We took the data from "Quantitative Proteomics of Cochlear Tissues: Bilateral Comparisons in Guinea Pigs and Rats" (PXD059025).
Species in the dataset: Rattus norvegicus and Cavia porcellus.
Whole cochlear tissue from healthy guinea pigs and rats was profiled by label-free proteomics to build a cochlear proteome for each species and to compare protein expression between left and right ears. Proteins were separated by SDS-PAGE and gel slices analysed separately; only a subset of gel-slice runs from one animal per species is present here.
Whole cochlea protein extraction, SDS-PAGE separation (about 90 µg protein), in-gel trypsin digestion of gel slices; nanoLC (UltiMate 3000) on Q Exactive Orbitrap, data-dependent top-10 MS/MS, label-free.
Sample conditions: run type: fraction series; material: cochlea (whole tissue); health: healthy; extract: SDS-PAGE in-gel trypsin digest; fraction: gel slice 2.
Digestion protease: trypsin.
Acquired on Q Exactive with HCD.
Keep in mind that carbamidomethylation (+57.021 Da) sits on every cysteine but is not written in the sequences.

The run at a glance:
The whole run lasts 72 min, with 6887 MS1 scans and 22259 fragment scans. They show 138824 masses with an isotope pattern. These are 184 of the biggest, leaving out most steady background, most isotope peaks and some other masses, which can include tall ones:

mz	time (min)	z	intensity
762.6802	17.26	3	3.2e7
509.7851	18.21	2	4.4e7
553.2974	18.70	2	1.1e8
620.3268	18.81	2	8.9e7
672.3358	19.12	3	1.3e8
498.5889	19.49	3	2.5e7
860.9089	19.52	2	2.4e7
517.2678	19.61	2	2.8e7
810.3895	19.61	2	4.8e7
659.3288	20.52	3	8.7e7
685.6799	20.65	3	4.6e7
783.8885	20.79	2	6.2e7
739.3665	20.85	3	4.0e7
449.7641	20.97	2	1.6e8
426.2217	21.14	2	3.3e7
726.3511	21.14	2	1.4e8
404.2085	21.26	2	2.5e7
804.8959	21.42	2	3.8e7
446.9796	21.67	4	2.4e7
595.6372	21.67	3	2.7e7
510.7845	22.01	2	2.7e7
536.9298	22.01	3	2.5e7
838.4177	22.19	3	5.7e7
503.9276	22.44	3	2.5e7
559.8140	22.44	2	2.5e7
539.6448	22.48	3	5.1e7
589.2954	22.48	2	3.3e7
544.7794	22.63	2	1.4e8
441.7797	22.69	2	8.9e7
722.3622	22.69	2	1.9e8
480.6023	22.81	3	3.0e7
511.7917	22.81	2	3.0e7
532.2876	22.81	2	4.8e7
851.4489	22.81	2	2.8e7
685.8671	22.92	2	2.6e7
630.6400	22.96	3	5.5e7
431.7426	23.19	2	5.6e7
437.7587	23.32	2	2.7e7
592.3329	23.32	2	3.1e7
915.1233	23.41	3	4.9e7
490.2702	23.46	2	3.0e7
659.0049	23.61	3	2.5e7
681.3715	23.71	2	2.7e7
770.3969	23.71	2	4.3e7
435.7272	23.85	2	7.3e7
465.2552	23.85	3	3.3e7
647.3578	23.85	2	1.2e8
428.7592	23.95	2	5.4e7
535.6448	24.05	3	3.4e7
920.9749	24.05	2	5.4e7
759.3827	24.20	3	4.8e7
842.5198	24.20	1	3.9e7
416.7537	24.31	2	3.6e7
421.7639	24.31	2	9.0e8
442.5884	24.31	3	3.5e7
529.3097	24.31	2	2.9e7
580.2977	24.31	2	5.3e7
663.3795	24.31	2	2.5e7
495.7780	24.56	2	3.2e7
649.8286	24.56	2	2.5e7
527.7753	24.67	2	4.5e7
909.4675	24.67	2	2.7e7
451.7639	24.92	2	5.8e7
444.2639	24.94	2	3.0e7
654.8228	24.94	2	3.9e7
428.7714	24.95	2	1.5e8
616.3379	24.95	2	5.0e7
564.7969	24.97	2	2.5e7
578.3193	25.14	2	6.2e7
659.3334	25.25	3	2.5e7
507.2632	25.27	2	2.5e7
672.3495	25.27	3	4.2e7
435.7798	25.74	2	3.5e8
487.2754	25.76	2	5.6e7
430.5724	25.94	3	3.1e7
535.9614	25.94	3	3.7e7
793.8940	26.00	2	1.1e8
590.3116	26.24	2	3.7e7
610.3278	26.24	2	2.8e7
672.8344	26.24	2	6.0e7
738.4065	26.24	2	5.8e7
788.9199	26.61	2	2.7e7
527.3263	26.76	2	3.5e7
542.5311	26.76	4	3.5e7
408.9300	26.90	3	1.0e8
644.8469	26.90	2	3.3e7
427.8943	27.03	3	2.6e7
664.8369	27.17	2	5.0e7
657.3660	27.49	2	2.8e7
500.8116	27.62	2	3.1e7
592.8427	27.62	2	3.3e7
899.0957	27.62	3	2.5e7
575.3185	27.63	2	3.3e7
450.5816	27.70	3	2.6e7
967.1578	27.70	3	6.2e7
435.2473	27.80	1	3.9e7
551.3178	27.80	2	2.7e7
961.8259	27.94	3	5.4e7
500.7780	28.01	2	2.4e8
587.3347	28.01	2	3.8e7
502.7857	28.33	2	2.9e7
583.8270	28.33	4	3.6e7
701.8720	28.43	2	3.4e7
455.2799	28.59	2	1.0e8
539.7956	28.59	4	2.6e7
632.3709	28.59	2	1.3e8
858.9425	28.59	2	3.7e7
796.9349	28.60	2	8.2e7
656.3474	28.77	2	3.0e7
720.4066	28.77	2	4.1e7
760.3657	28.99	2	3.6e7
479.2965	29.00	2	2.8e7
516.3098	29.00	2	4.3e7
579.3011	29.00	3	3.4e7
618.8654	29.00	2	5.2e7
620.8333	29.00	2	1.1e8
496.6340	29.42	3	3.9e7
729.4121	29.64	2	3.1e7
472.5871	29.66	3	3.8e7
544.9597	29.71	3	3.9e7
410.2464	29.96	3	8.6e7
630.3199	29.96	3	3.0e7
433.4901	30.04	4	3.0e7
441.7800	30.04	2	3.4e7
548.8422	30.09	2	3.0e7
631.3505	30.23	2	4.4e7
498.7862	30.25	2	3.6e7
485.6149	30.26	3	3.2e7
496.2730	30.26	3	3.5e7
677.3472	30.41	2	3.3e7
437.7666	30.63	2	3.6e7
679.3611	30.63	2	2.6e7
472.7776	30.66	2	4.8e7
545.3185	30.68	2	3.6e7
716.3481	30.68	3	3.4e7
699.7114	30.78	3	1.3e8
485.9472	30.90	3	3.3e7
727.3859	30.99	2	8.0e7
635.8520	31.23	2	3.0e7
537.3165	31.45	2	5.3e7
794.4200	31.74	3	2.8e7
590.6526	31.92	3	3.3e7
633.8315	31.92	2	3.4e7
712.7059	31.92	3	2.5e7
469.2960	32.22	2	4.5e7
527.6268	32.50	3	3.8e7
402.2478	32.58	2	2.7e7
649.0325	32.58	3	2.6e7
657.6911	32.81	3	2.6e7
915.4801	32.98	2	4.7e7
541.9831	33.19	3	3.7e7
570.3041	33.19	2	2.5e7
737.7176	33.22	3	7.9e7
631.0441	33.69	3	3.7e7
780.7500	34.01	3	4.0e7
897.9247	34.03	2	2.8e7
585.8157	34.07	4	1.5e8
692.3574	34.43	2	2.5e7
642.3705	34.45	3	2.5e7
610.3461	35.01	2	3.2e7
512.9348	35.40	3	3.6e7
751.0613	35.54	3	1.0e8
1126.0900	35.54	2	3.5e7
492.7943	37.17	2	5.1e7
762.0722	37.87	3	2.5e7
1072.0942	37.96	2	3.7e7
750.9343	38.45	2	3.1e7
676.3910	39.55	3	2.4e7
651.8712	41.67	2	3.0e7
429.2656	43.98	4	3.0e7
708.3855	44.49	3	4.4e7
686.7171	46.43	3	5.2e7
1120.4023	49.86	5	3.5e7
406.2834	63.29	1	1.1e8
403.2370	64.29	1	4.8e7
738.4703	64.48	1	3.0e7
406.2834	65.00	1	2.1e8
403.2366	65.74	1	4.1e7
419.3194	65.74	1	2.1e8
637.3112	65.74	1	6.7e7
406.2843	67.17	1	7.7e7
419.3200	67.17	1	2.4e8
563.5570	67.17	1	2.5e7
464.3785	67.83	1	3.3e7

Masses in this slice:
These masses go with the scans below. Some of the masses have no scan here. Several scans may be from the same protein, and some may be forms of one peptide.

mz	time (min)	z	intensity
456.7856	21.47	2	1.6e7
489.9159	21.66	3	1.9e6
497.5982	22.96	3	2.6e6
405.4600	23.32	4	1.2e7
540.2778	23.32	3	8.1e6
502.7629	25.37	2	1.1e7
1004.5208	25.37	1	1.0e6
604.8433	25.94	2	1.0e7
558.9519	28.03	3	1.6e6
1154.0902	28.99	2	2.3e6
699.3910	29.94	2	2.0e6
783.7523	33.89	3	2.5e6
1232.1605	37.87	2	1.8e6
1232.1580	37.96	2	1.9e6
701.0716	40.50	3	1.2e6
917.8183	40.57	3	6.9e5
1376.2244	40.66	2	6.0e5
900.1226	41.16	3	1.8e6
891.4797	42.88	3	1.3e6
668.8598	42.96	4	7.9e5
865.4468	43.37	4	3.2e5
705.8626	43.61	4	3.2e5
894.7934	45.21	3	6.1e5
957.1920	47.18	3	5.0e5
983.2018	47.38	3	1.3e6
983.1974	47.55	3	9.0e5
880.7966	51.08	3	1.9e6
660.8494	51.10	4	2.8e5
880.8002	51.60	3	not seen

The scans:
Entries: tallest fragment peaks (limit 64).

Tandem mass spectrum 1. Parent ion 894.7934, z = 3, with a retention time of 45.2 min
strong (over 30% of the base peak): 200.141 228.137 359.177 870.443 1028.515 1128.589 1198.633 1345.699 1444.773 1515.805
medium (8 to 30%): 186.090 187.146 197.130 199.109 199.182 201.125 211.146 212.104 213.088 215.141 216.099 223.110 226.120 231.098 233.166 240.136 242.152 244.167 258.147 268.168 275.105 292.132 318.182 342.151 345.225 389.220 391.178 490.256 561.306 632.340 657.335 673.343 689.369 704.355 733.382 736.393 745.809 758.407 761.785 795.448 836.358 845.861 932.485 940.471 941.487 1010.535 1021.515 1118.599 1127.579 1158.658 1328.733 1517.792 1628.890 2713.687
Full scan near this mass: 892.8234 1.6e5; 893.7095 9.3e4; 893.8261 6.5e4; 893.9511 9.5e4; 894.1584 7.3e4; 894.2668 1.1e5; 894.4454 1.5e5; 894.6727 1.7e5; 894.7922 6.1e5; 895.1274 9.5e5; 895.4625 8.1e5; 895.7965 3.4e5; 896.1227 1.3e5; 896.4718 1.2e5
Peptide call: NLMSSTEYQIAVFAVSAHTASEGLR
Conf.: 99%
Close rivals: none in contention
Fragment ions:
345.225: y3+ +GLR
561.306: y5+ +SE
632.340: y6+ +A
733.382: y7+ +T
870.443: y8+ +H
941.487: y9+ +A
1028.515: y10+ +S
1127.579: y11+ +V
1198.633: y12+ +A
1345.699: y13+ +F
673.343: y13++
1444.773: y14+ +V
1515.805: y15+ +A
758.407: y15++
1628.890: y16+ +I
228.137: b2+ +NL
359.177: b3+ +M
342.151: b3-NH3+
200.141: a2+
213.088: int TE-H2O
231.098: int TE
240.136: int AVS-H2O
242.152: int QI
258.147: int AVS
292.132: int YQ
318.182: int AVF
389.220: int AVFA

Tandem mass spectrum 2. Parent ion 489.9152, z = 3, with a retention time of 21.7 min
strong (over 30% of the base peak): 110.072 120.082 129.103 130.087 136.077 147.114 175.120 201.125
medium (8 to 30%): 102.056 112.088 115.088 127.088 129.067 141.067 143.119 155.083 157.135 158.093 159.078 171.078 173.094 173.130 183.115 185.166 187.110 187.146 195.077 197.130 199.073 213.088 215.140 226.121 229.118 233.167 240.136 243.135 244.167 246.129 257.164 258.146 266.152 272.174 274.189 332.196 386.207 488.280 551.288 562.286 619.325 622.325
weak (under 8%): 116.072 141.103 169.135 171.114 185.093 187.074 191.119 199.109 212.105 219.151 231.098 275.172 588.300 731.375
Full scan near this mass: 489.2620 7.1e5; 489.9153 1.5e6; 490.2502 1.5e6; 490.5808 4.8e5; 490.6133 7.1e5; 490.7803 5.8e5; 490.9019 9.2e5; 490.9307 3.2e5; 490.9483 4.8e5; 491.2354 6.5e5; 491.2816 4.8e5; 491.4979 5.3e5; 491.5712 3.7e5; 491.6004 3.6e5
Peptide call: not identified

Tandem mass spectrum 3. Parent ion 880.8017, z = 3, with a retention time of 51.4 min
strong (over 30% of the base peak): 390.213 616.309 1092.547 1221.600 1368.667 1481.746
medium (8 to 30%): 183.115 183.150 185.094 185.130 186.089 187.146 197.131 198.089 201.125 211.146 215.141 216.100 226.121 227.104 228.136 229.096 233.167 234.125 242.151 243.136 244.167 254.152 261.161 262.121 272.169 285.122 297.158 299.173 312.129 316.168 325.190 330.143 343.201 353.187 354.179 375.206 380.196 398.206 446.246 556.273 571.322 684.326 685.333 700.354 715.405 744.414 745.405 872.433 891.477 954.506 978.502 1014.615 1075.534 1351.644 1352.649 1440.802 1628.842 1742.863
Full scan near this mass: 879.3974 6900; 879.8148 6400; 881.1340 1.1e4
Peptide call: GGNTLTGLALNFIFENSFKPEAGSR
Conf.: 99%
Close rivals: none in contention
Fragment ions:
390.213: y4+
616.309: y6+ +PE
744.414: y7+ +K
891.477: y8+ +F
446.246: y8++
978.502: y9+ +S
1092.547: y10+ +N
1221.600: y11+ +E
1368.667: y12+ +F
1481.746: y13+ +I
1628.842: y14+ +F
1742.863: y15+ +N
229.096: b3+ +GGN
330.143: b4+ +T
1075.534: y10-NH3+
1351.644: y12-NH3+
312.129: b4-H2O+
185.130: int LA
187.146: int TL-CO
197.131: int TL-H2O
198.089: int NT-H2O
215.141: int TL
216.100: int NT
227.104: int PE
228.136: int LN
233.167: int FI-CO
234.125: int NF-CO
242.151: int GLA
261.161: int FI
262.121: int NF
299.173: int ALN
343.201: int TGLA
375.206: int LNF
1352.649: y12-NH3+ M+1

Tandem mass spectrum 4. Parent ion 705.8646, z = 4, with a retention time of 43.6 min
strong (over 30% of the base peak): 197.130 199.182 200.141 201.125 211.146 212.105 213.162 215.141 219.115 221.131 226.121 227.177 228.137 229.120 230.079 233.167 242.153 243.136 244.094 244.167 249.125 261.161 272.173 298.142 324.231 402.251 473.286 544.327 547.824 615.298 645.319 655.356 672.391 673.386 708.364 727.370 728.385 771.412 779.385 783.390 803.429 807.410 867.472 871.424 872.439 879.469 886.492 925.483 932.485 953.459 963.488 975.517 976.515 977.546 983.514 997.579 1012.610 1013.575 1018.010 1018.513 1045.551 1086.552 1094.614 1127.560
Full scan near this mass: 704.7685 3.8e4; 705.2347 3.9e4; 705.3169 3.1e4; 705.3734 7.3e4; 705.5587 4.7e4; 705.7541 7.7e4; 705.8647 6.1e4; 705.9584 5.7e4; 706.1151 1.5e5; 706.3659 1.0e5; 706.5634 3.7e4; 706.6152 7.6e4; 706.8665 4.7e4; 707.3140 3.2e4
Peptide call: AFYAPVHADDLREGAQYLMQAAGLGR
Conf.: 90%
Close rivals: none in contention
Fragment ions:
402.251: y4+
473.286: y5+ +A
544.327: y6+ +A
672.391: y7+ +Q
803.429: y8+ +M
867.472: y16++
1018.010: y19++ +ADD
1086.552: y20++ +H
219.115: b2+ +AF
807.410: b15++
871.424: b16++ +Q
783.390: b21+++
655.356: y7-NH3+
1127.560: y21-NH3++
228.137: int GLG
242.153: int AGL
1018.513: y19++ M+1

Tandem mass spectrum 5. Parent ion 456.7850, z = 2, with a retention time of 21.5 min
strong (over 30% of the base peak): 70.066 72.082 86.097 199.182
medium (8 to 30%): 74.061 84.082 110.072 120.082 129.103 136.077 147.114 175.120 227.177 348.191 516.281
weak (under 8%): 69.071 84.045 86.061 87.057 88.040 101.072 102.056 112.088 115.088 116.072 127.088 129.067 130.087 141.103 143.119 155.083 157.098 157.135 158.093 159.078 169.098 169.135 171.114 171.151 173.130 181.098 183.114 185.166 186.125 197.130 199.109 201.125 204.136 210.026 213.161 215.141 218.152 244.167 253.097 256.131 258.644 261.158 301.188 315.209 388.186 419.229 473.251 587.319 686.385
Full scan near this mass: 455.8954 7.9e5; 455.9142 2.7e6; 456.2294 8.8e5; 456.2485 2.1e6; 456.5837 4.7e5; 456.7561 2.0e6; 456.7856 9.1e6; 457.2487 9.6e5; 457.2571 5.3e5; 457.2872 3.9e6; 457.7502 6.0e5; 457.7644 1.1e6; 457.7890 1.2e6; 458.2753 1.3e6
Peptide call: LLVAPASGGK
Conf.: 99%
Close rivals: none in contention
Fragment ions:
147.114: y1+ +K
204.136: y2+ +G
261.158: y3+ +G
348.191: y4+ +S
419.229: y5+ +A
516.281: y6+ +P
258.644: y6++
587.319: y7+ +A
686.385: y8+ +V
227.177: b2+ +LL
129.103: y1-H2O+
130.087: y1-NH3+
186.125: y2-H2O+
199.182: a2+
141.103: int AP-CO
143.119: int VA-CO
159.078: int AS
169.098: int AP
171.114: int VA
185.166: int LV-CO
213.161: int LV
256.131: int PAS
70.066: immonium P
72.082: immonium V
84.082: immonium K-NH3
86.097: immonium L/I

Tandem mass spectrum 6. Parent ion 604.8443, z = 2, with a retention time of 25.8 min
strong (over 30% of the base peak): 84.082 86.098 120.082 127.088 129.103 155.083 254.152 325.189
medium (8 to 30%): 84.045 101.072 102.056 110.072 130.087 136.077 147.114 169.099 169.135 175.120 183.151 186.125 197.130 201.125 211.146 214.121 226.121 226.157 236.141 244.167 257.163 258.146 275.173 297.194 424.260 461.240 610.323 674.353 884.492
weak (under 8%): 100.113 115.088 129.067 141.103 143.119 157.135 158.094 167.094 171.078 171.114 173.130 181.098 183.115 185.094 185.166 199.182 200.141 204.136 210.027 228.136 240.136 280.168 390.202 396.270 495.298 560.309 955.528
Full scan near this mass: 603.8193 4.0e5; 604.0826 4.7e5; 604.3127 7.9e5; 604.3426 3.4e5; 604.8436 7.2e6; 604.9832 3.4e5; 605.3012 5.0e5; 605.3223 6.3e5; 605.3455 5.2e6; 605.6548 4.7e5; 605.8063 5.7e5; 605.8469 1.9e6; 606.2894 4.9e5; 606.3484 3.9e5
Peptide call: GPVAPLNVADQK
Conf.: 99%
Close rivals: none in contention
Fragment ions:
147.114: y1+ +K
275.173: y2+ +Q
390.202: y3+ +D
461.240: y4+ +A
560.309: y5+ +V
674.353: y6+ +N
884.492: y8+ +PL
955.528: y9+ +A
155.083: b2+ +GP
254.152: b3+ +V
325.189: b4+ +A
129.103: y1-H2O+
130.087: y1-NH3+
257.163: y2-H2O+
258.146: y2-NH3+
236.141: b3-H2O+
127.088: a2+
226.157: a3+
297.194: a4+
141.103: int AP-CO
143.119: int VA-CO
169.099: int AP
169.135: int PV-CO
171.114: int VA
183.151: int PL-CO
186.125: int NV-CO
197.130: int PV
200.141: int LN-CO
211.146: int PL
214.121: int NV
228.136: int LN
424.260: int PLNV
495.298: int PLNVA
610.323: int PLNVAD
84.045: immonium Q-NH3
84.082: immonium K-NH3
86.098: immonium L/I
101.072: immonium Q

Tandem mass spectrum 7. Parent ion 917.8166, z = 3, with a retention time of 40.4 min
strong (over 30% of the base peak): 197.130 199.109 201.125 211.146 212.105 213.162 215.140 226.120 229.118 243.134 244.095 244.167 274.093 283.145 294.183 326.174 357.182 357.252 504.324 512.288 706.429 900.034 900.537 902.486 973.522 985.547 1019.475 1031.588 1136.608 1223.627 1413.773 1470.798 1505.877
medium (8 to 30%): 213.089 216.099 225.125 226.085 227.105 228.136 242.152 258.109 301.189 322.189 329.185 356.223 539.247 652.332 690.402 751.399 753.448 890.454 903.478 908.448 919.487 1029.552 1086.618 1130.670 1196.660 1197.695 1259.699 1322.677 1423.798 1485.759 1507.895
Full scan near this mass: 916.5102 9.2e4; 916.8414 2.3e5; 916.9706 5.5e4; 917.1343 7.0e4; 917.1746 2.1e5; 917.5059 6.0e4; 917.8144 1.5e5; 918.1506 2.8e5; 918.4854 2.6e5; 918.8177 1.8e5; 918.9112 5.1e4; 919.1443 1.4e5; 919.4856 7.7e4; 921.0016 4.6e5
Peptide call: IVYTSADGTEINEVEVDPITTFPLK
Conf.: 90%
Close rivals: none in contention
Fragment ions:
357.252: y3+ +PLK
504.324: y4+ +F
1031.588: y9+
1259.699: y11+ +EV
213.162: b2+ +IV
908.448: b9+
294.183: y5-H2O++
1470.798: y13-NH3+
1019.475: b10-H2O+

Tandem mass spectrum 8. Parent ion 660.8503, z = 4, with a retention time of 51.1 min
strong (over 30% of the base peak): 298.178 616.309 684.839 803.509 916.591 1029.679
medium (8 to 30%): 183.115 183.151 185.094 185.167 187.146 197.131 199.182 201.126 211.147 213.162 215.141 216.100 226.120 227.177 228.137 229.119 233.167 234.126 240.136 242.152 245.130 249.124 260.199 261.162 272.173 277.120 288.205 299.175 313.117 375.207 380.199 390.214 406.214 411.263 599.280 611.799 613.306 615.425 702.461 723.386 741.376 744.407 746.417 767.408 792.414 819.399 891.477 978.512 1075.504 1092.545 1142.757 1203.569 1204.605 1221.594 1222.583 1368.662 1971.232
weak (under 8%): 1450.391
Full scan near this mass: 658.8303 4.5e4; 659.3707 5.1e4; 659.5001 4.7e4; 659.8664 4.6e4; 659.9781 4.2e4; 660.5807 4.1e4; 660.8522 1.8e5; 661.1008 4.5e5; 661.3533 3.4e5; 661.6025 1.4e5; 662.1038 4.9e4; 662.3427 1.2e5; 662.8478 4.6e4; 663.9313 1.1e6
The same neutral mass as scan 3, in a different charge state and at about the same time. The peaks in common include that scan's y4+, y6+, y7+, y8+, y9+, y10+, y11+ and y12+.
Peptide call: GGNTLTGLALNFIFENSFKPEAGSR
Conf.: 90%
Close rivals: none in contention
Fragment ions:
390.214: y4+
616.309: y6+ +PE
744.407: y7+ +K
891.477: y8+ +F
978.512: y9+ +S
1092.545: y10+ +N
1221.594: y11+ +E
1368.662: y12+ +F
684.839: y12++
741.376: y13++ +I
245.130: y2-NH3+
599.280: y6-NH3+
1203.569: y11-H2O+
313.117: b4-NH3+
767.408: b9-H2O+
216.100: int AGS
242.152: int GLA
299.175: int ALN
375.207: int LNF

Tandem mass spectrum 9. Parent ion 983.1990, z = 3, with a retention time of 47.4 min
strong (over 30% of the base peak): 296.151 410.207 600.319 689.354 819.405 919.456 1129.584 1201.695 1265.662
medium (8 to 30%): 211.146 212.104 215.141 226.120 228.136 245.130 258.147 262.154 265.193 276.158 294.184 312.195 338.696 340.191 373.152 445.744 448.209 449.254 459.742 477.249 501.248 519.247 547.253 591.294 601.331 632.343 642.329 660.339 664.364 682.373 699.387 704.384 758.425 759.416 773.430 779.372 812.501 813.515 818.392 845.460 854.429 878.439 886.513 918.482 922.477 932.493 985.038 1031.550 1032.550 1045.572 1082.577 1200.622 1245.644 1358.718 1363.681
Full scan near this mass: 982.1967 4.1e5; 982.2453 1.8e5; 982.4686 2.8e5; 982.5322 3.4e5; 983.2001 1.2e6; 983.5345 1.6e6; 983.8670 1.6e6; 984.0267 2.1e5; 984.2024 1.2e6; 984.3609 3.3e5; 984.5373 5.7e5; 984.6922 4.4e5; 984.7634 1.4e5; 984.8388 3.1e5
Peptide call: VKWDAVPGATGYLILYAPLTEGLAGDEK
Conf.: 90%
Close rivals: none in contention
Fragment ions:
276.158: y2+ +EK
448.209: y4+ +GD
519.247: y5+ +A
689.354: y7+ +GL
818.392: y8+ +E
919.456: y9+ +T
1129.584: y11+ +PL
1200.622: y12+ +A
1363.681: y13+ +Y
600.319: b5+
699.387: b6+ +V
1082.577: b11+
1245.644: b12+ +Y
1358.718: b13+ +L
258.147: y2-H2O+
211.146: b2-NH3+
682.373: b6-NH3+
226.120: int PGA
294.184: int PLT-H2O
312.195: int PLT
373.152: int WDA
501.248: int KWDA
547.253: int PGATGY

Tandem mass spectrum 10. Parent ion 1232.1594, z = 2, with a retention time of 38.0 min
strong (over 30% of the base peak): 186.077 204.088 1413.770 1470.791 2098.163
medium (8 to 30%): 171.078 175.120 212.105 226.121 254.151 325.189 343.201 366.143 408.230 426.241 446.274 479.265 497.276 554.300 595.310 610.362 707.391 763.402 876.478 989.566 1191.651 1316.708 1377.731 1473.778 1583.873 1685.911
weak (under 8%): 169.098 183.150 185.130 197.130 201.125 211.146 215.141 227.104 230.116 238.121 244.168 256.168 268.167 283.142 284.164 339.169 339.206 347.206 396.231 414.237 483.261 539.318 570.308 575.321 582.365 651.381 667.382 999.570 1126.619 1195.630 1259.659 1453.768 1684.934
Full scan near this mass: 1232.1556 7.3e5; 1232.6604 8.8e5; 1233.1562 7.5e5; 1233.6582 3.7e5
Peptide call: ASALATIGPPTELITSEVTAR with O-linked sugar of composition HexNAc1Hex1 (+365.132 Da) (unlocalised)
Conf.: 90%
Close rivals: none in contention
Fragment ions:
175.120: y1+ +R
347.206: y3+ +TA
446.274: y4+ +V
575.321: y5+ +E
763.402: y7+ +TS
876.478: y8+ +I
989.566: y9+ +L
1316.708: y12+ +PTE
1413.770: y13+ +P
707.391: y13++
1470.791: y14+ +G
1583.873: y15+ +I
1684.934: y16+ +T
230.116: b3+ +ASA
343.201: b4+ +L
414.237: b5+ +A
1453.768: y14-NH3+
212.105: b3-H2O+
325.189: b4-H2O+
396.231: b5-H2O+
497.276: b6-H2O+
610.362: b7-H2O+
667.382: b8-H2O+
186.077: HexNAc-H2O oxonium
204.088: HexNAc oxonium
366.143: HexHexNAc oxonium
2098.163: Y0+
185.130: int AL
197.130: int TI-H2O
201.125: int VT
215.141: int TI
256.168: int ALA
268.167: int IGP
651.381: int PPTELI

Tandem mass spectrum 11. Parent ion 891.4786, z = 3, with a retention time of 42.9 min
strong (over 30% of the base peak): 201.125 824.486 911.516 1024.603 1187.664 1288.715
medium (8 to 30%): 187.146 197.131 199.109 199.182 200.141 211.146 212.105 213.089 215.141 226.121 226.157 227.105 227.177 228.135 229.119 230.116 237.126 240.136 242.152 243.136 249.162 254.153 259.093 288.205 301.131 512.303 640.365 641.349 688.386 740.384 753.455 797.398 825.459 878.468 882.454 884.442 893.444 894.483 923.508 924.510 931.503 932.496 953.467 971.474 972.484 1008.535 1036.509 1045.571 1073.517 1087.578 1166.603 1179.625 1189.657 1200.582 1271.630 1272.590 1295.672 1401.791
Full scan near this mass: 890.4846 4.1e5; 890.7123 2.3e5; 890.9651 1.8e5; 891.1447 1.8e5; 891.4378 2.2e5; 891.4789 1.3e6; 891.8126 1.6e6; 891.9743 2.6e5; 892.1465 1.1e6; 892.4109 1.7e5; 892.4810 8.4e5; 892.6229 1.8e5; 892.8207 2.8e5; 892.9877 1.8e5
Peptide call: KPDVNWGSSTQALTYLSALQHSIR
Conf.: 99%
Close rivals: none in contention
Fragment ions:
288.205: y2+ +IR
512.303: y4+ +HS
640.365: y5+ +Q
753.455: y6+ +L
824.486: y7+ +A
911.516: y8+ +S
1024.603: y9+ +L
1187.664: y10+ +Y
1288.715: y11+ +T
1401.791: y12+ +L
1166.603: y21++
226.157: b2+ +KP
740.384: b6+
797.398: b7+ +G
884.442: b8+ +S
971.474: b9+ +S
1200.582: b11+ +TQ
1271.630: b12+ +A
894.483: y8-NH3+
953.467: b9-H2O+
1008.535: b19-NH3++

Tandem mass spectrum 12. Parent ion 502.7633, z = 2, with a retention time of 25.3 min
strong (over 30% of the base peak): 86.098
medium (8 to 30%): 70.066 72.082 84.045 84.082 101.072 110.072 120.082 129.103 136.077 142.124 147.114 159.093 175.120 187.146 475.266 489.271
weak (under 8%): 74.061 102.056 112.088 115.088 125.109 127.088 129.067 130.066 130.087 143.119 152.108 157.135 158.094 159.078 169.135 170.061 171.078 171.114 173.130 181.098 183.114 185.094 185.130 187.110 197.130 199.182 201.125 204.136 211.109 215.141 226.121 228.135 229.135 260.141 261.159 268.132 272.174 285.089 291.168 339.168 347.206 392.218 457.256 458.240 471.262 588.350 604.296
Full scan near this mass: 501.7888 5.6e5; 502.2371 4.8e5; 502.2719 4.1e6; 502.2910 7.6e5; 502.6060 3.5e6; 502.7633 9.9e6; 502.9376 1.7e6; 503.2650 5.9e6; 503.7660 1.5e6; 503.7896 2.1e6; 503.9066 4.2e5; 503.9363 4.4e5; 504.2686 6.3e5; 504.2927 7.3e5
Peptide call: LTWDPTSGK
Conf.: 99%
Close rivals: none in contention
Fragment ions:
147.114: y1+ +K
204.136: y2+ +G
291.168: y3+ +S
392.218: y4+ +T
489.271: y5+ +P
604.296: y6+ +D
215.141: b2+ +LT
129.103: y1-H2O+
130.087: y1-NH3+
187.110: y2-NH3+
471.262: y5-H2O+
197.130: b2-H2O+
187.146: a2+
70.066: immonium P
74.061: immonium T
84.082: immonium K-NH3
86.098: immonium L/I
159.093: immonium W

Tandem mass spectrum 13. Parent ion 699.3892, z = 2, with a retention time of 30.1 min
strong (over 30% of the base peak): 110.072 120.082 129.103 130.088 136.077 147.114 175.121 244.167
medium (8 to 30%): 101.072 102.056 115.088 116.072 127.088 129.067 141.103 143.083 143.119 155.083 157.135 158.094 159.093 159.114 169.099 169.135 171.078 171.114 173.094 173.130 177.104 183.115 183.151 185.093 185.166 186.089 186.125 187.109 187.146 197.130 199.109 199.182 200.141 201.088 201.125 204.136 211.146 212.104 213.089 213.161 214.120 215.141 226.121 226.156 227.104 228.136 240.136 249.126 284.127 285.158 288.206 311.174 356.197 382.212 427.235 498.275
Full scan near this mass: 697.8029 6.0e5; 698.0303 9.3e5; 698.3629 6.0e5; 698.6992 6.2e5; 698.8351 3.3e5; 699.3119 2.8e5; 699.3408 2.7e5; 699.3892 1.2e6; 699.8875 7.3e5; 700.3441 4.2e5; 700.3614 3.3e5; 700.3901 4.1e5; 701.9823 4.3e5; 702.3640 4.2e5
Peptide call: AAAAAAAAAAAAAAGAAGK
Conf.: 90%
Close rivals: none in contention
Fragment ions:
147.114: y1+ +K
204.136: y2+ +G
143.083: b2+ +AA
214.120: b3+ +A
285.158: b4+ +A
356.197: b5+ +A
427.235: b6+ +A
498.275: b7+ +A
129.103: y1-H2O+
130.088: y1-NH3+
187.109: y2-NH3+
115.088: a2+
186.125: a3+

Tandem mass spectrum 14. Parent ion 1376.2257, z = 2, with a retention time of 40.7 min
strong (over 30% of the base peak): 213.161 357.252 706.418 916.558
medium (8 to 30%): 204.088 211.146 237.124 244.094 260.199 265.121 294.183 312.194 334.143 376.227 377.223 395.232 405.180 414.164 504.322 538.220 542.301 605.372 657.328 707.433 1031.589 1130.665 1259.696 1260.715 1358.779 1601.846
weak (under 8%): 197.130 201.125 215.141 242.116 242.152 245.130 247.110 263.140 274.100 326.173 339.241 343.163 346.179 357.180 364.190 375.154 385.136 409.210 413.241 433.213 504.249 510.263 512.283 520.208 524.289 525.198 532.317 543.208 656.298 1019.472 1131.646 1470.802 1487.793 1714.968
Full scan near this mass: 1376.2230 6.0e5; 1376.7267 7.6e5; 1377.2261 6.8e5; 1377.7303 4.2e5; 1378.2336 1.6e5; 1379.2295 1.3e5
Same neutral mass as scan 7, at another charge and at about the same time. Shared peaks include that scan's b2+, y3+, y4+, y9+ and y11+.
Peptide call: IVYTSADGTEINEVEVDPITTFPLK
Conf.: 99%
Close rivals: none in contention
Fragment ions:
260.199: y2+ +LK
357.252: y3+ +P
504.322: y4+ +F
605.372: y5+ +T
706.418: y6+ +T
916.558: y8+ +PI
1031.589: y9+ +D
1130.665: y10+ +V
1259.696: y11+ +E
1358.779: y12+ +V
1487.793: y13+ +E
1601.846: y14+ +N
213.161: b2+ +IV
376.227: b3+ +Y
339.241: y3-H2O+
1470.802: y13-NH3+
1019.472: b10-H2O+
197.130: int IT-H2O
211.146: int PI
215.141: int IT
237.124: int YT-CO
244.094: int NE
245.130: int FP
247.110: int YT-H2O
263.140: int VY
265.121: int YT
294.183: int PIT-H2O
312.194: int PIT
326.173: int DPI
343.163: int NEV
346.179: int TFP
357.180: int EIN
364.190: int VYT
375.154: int TSAD
413.241: int PITT

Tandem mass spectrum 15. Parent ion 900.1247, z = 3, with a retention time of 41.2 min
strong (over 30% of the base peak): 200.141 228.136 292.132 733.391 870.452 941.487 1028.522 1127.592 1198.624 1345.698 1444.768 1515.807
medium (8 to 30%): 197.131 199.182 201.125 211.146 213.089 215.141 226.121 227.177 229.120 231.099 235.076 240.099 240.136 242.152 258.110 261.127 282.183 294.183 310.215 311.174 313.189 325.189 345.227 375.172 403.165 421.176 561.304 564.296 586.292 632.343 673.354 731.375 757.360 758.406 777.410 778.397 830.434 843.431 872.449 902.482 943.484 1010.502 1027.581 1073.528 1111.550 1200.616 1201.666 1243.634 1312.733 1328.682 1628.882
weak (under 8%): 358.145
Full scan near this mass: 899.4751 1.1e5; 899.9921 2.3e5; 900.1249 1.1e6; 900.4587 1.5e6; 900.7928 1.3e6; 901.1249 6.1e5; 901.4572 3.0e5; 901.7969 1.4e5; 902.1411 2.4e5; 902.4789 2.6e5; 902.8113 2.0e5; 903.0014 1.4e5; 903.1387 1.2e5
Against scan 1, the neutral mass is about 15.99 Da heavier. Shared peaks include scan 1's y11+, y12+, y13+, y13++, y14+, y15+, y15++ and y16+. Shifted by that mass: that scan's b3+ to 375.172.
Peptide call: NLM(+15.99)SSTEYQIAVFAVSAHTASEGLR
Conf.: 99%
Close rivals: none in contention
Fragment ions:
345.227: y3+ +GLR
561.304: y5+ +SE
632.343: y6+ +A
733.391: y7+ +T
870.452: y8+ +H
941.487: y9+ +A
1028.522: y10+ +S
1127.592: y11+ +V
564.296: y11++
1198.624: y12+ +A
1345.698: y13+ +F
673.354: y13++
1444.768: y14+ +V
1515.807: y15+ +A
758.406: y15++
1628.882: y16+ +I
228.136: b2+ +NL
375.172: b3+ +M(+15.99)
1010.502: y10-H2O+
1328.682: y13-NH3+
311.174: b3-CH4SO+
358.145: b3-NH3+
200.141: a2+
213.089: int TE-H2O
231.099: int TE
235.076: int M(+15.99)S
242.152: int QI
261.127: int LM(+15.99)
292.132: int YQ
313.189: int QIA
403.165: int EYQ-H2O
421.176: int EYQ
Probably mixed in: ILTVEGLTEGSLYEFK [z=2] - b2+ 227.177, y2+ 294.183, y4+ 586.292, y7+ 843.431, y9+ 1073.528, y11+ 1243.634

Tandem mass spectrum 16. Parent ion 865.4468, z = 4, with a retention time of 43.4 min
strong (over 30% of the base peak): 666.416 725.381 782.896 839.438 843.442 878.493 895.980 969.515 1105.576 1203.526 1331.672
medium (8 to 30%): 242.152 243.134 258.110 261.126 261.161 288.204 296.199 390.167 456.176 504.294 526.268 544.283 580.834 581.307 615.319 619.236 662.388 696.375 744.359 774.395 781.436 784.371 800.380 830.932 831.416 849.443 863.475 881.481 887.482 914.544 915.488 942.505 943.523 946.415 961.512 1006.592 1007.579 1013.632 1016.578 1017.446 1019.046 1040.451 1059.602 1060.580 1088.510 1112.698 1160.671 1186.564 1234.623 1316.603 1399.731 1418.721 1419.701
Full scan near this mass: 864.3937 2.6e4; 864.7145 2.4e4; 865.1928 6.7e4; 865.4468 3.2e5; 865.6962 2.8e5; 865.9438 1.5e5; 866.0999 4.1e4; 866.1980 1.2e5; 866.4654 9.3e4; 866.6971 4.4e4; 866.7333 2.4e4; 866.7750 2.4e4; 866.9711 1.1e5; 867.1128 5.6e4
Peptide call: no confident match

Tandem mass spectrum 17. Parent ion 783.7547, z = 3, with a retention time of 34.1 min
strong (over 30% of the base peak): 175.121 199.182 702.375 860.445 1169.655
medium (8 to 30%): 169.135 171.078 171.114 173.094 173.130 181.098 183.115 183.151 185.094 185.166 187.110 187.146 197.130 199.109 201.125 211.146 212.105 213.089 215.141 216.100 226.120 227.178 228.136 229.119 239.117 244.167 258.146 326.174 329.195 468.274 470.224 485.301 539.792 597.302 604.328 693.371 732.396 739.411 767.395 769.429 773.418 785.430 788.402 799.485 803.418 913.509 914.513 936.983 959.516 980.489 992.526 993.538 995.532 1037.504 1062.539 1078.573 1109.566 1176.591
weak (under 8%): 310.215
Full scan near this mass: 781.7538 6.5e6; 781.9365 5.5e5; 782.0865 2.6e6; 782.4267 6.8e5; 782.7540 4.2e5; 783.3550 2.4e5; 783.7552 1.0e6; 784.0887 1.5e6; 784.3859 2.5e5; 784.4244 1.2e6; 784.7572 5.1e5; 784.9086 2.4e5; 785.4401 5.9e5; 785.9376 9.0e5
Peptide call: unassigned

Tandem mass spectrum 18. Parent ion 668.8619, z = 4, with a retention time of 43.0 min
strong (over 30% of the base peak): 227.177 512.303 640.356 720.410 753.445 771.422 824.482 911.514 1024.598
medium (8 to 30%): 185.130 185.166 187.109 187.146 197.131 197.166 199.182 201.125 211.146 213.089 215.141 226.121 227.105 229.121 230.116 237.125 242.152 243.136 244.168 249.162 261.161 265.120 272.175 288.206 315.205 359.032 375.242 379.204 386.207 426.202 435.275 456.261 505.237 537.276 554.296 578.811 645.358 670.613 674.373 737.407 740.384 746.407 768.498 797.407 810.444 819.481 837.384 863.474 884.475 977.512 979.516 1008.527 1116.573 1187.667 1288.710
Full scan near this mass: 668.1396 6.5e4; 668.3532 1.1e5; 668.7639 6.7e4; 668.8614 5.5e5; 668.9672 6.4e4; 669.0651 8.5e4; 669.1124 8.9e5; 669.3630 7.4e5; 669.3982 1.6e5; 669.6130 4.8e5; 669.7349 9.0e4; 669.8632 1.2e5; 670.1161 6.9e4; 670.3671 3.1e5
Same neutral mass as scan 11, in a different charge state and at about the same time. The peaks in common include that scan's y4+, y5+, y6+, y7+, y8+, y9+, y10+ and y11+.
Peptide call: KPDVNWGSSTQALTYLSALQHSIR
Conf.: 99%
Close rivals: none in contention
Fragment ions:
288.206: y2+ +IR
375.242: y3+ +S
512.303: y4+ +H
640.356: y5+ +Q
753.445: y6+ +L
824.482: y7+ +A
911.514: y8+ +S
456.261: y8++
1024.598: y9+ +L
1187.667: y10+ +Y
1288.710: y11+ +T
554.296: b5+
740.384: b6+ +W
797.407: b7+ +G
537.276: b5-NH3+
1008.527: b19-NH3++
426.202: int PDVN

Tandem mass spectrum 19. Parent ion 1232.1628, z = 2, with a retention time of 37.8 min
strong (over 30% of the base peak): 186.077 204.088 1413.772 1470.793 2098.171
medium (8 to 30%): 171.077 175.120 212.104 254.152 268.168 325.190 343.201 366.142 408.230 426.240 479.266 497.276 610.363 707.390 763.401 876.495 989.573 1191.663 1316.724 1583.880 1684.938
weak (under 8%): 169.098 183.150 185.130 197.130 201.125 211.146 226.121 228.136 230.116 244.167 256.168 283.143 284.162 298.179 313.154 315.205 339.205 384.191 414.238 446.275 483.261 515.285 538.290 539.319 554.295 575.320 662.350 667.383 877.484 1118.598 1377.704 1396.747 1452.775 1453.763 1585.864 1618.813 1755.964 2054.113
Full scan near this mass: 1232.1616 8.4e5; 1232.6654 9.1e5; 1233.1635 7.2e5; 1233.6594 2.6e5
Peptide call: ASALATIGPPTELITSEVTAR plus O-linked sugar of composition HexNAc1Hex1 (+365.132 Da), site not determined
Conf.: 90%
Close rivals: none in contention
Fragment ions:
175.120: y1+ +R
446.275: y4+ +VTA
575.320: y5+ +E
662.350: y6+ +S
763.401: y7+ +T
876.495: y8+ +I
989.573: y9+ +L
1316.724: y12+ +PTE
1413.772: y13+ +P
707.390: y13++
1470.793: y14+ +G
1583.880: y15+ +I
1684.938: y16+ +T
1755.964: y17+ +A
230.116: b3+ +ASA
343.201: b4+ +L
414.238: b5+ +A
515.285: b6+ +T
1396.747: y13-NH3+
1452.775: y14-H2O+
1453.763: y14-NH3+
212.104: b3-H2O+
325.190: b4-H2O+
497.276: b6-H2O+
610.363: b7-H2O+
667.383: b8-H2O+
315.205: a4+
186.077: HexNAc-H2O oxonium
204.088: HexNAc oxonium
366.142: HexHexNAc oxonium
2098.171: Y0+
185.130: int AL
201.125: int VT
256.168: int ALA
268.168: int IGP
538.290: int PPTEL

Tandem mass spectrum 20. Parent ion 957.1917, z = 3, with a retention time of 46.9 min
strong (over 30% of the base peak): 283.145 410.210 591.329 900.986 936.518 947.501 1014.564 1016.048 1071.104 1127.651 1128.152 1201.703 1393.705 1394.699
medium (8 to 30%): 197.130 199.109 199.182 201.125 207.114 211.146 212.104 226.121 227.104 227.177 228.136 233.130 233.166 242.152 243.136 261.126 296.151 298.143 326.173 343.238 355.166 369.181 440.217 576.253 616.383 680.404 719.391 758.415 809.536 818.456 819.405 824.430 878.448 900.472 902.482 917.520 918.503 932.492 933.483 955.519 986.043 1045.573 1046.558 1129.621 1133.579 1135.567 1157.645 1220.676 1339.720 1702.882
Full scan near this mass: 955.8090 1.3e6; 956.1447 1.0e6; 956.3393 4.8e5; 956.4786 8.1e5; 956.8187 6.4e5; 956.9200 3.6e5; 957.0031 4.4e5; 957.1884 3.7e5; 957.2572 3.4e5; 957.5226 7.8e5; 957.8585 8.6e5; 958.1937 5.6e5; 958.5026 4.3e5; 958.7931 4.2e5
Peptide call: unknown

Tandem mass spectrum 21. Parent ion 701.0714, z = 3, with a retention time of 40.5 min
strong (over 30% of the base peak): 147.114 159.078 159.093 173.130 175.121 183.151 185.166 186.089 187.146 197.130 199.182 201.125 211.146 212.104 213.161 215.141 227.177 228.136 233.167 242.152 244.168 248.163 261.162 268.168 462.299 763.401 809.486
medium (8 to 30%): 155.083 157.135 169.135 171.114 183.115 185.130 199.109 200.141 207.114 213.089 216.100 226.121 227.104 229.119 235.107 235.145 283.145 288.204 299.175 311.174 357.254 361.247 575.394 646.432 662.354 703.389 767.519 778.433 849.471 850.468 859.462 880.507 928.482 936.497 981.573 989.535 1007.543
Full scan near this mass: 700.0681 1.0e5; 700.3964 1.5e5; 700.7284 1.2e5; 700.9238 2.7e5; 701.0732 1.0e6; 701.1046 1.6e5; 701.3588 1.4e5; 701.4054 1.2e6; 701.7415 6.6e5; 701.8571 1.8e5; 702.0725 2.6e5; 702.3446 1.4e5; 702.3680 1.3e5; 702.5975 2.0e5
Peptide call: ASAGLLGAHASAITAYALTLTK
Conf.: 99%
Close rivals: none in contention
Fragment ions:
147.114: y1+ +K
248.163: y2+ +T
361.247: y3+ +L
462.299: y4+ +T
646.432: y6+ +AL
809.486: y7+ +Y
880.507: y8+ +A
981.573: y9+ +T
159.078: b2+ +AS
778.433: b9+
849.471: b10+ +A
936.497: b11+ +S
1007.543: b12+ +A
212.104: b3-H2O+
989.535: b12-H2O+
216.100: int SAG
242.152: int AGL
850.468: b10+ M+1

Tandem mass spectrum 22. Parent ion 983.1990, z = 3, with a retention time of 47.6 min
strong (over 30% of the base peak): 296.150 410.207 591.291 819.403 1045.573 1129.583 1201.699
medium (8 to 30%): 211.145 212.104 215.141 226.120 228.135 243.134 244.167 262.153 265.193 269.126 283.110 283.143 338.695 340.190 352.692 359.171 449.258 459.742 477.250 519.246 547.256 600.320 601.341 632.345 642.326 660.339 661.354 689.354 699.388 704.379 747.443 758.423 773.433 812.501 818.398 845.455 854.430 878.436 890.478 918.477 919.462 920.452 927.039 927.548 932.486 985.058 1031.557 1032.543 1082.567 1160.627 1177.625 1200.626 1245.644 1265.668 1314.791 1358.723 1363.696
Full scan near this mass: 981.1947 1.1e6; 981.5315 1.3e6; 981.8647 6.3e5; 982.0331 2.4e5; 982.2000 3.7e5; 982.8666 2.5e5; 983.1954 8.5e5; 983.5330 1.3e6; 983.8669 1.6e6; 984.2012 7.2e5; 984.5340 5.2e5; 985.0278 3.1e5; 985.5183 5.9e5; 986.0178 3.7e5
Same precursor as scan 9 and at about the same time. Recurring here: that scan's b12+, b13+, y5+, y7+, y8+, y11+, y12+ and y13+.
Peptide call: VKWDAVPGATGYLILYAPLTEGLAGDEK
Conf.: 90%
Close rivals: none in contention
Fragment ions:
519.246: y5+
689.354: y7+ +GL
818.398: y8+ +E
1032.543: y10+ +LT
1129.583: y11+ +P
1200.626: y12+ +A
1363.696: y13+ +Y
600.320: b5+
699.388: b6+ +V
1082.567: b11+
1245.644: b12+ +Y
1358.723: b13+ +L
211.145: b2-NH3+
226.120: int PGA
547.256: int PGATGY

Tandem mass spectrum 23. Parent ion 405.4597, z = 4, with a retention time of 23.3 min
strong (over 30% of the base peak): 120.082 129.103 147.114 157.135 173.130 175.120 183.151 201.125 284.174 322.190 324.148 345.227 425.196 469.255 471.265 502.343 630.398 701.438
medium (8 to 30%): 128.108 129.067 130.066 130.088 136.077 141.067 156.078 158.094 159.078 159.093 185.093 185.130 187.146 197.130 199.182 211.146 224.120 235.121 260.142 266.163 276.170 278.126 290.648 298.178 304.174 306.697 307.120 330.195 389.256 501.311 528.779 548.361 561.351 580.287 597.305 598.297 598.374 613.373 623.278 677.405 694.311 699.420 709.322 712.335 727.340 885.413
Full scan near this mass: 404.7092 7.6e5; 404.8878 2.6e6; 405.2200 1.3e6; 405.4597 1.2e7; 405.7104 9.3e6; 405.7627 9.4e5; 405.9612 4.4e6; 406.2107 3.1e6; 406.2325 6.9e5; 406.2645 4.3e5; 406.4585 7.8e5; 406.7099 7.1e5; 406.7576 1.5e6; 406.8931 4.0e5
Peptide call: VTWHPLSAEEGQHK
Conf.: 99%
Close rivals: none in contention
Fragment ions:
147.114: y1+ +K
284.174: y2+ +H
469.255: y4+ +GQ
598.297: y5+ +E
727.340: y6+ +E
885.413: y8+ +SA
201.125: b2+ +VT
129.103: y1-H2O+
130.088: y1-NH3+
266.163: y2-H2O+
580.287: y5-H2O+
290.648: y5-H2O++
173.130: a2+
298.178: int PLS
425.196: int TWH
159.093: immonium W

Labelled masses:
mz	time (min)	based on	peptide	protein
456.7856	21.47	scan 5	LLVAPASGGK	Col14a1
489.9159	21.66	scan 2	no label	-
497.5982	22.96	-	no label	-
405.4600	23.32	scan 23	VTWHPLSAEEGQHK	Col14a1
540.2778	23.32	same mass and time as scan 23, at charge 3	VTWHPLSAEEGQHK	Col14a1
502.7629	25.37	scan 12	LTWDPTSGK	Col14a1
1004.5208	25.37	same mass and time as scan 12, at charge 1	LTWDPTSGK	Col14a1
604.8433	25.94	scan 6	GPVAPLNVADQK	Slc12a2
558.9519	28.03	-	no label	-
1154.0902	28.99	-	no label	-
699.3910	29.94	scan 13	AAAAAAAAAAAAAAGAAGK	Slc12a2
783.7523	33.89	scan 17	no label	-
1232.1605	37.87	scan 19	ASALATIGPPTELITSEVTAR plus O-linked sugar of composition HexNAc1Hex1 (+365.132 Da), site not determined	Col14a1
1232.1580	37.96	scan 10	ASALATIGPPTELITSEVTAR + O-linked sugar of composition HexNAc1Hex1 (+365.132 Da) (site open)	Col14a1
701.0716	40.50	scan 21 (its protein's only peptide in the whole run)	ASAGLLGAHASAITAYALTLTK	C4 (rests on one peptide)
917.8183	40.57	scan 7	IVYTSADGTEINEVEVDPITTFPLK	Col14a1
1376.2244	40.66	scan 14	IVYTSADGTEINEVEVDPITTFPLK	Col14a1
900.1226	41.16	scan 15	NLM(+15.99)SSTEYQIAVFAVSAHTASEGLR	Col14a1
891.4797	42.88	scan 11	KPDVNWGSSTQALTYLSALQHSIR	Slc12a2
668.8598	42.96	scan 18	KPDVNWGSSTQALTYLSALQHSIR	Slc12a2
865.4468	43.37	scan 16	no label	-
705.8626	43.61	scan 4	AFYAPVHADDLREGAQYLMQAAGLGR	Slc12a2
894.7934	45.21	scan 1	NLMSSTEYQIAVFAVSAHTASEGLR	Col14a1
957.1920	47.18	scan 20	no label	-
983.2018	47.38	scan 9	VKWDAVPGATGYLILYAPLTEGLAGDEK	Col14a1
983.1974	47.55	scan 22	VKWDAVPGATGYLILYAPLTEGLAGDEK	Col14a1
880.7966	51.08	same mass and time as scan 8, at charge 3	GGNTLTGLALNFIFENSFKPEAGSR	Col14a1
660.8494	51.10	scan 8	GGNTLTGLALNFIFENSFKPEAGSR	Col14a1
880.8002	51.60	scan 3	GGNTLTGLALNFIFENSFKPEAGSR	Col14a1

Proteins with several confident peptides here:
- Scans 1, 3, 5, 7, 8, 9, 10, 12, 14, 15, 19, 22 and 23: 8 peptides of Collagen alpha-1(XIV) chain (Col14a1, A6HRH1). These scans cover residues 62-71, 233-257, 348-368, 412-436, 462-489, 554-562, 568-592 and 643-656 of its 1794 residues.
- Scans 4, 6, 11, 13 and 18: 4 peptides of Solute carrier family 12 member 2 (Slc12a2, E9PTX9). These scans cover residues 89-107, 744-767, 844-869 and 987-998 of its 1203 residues.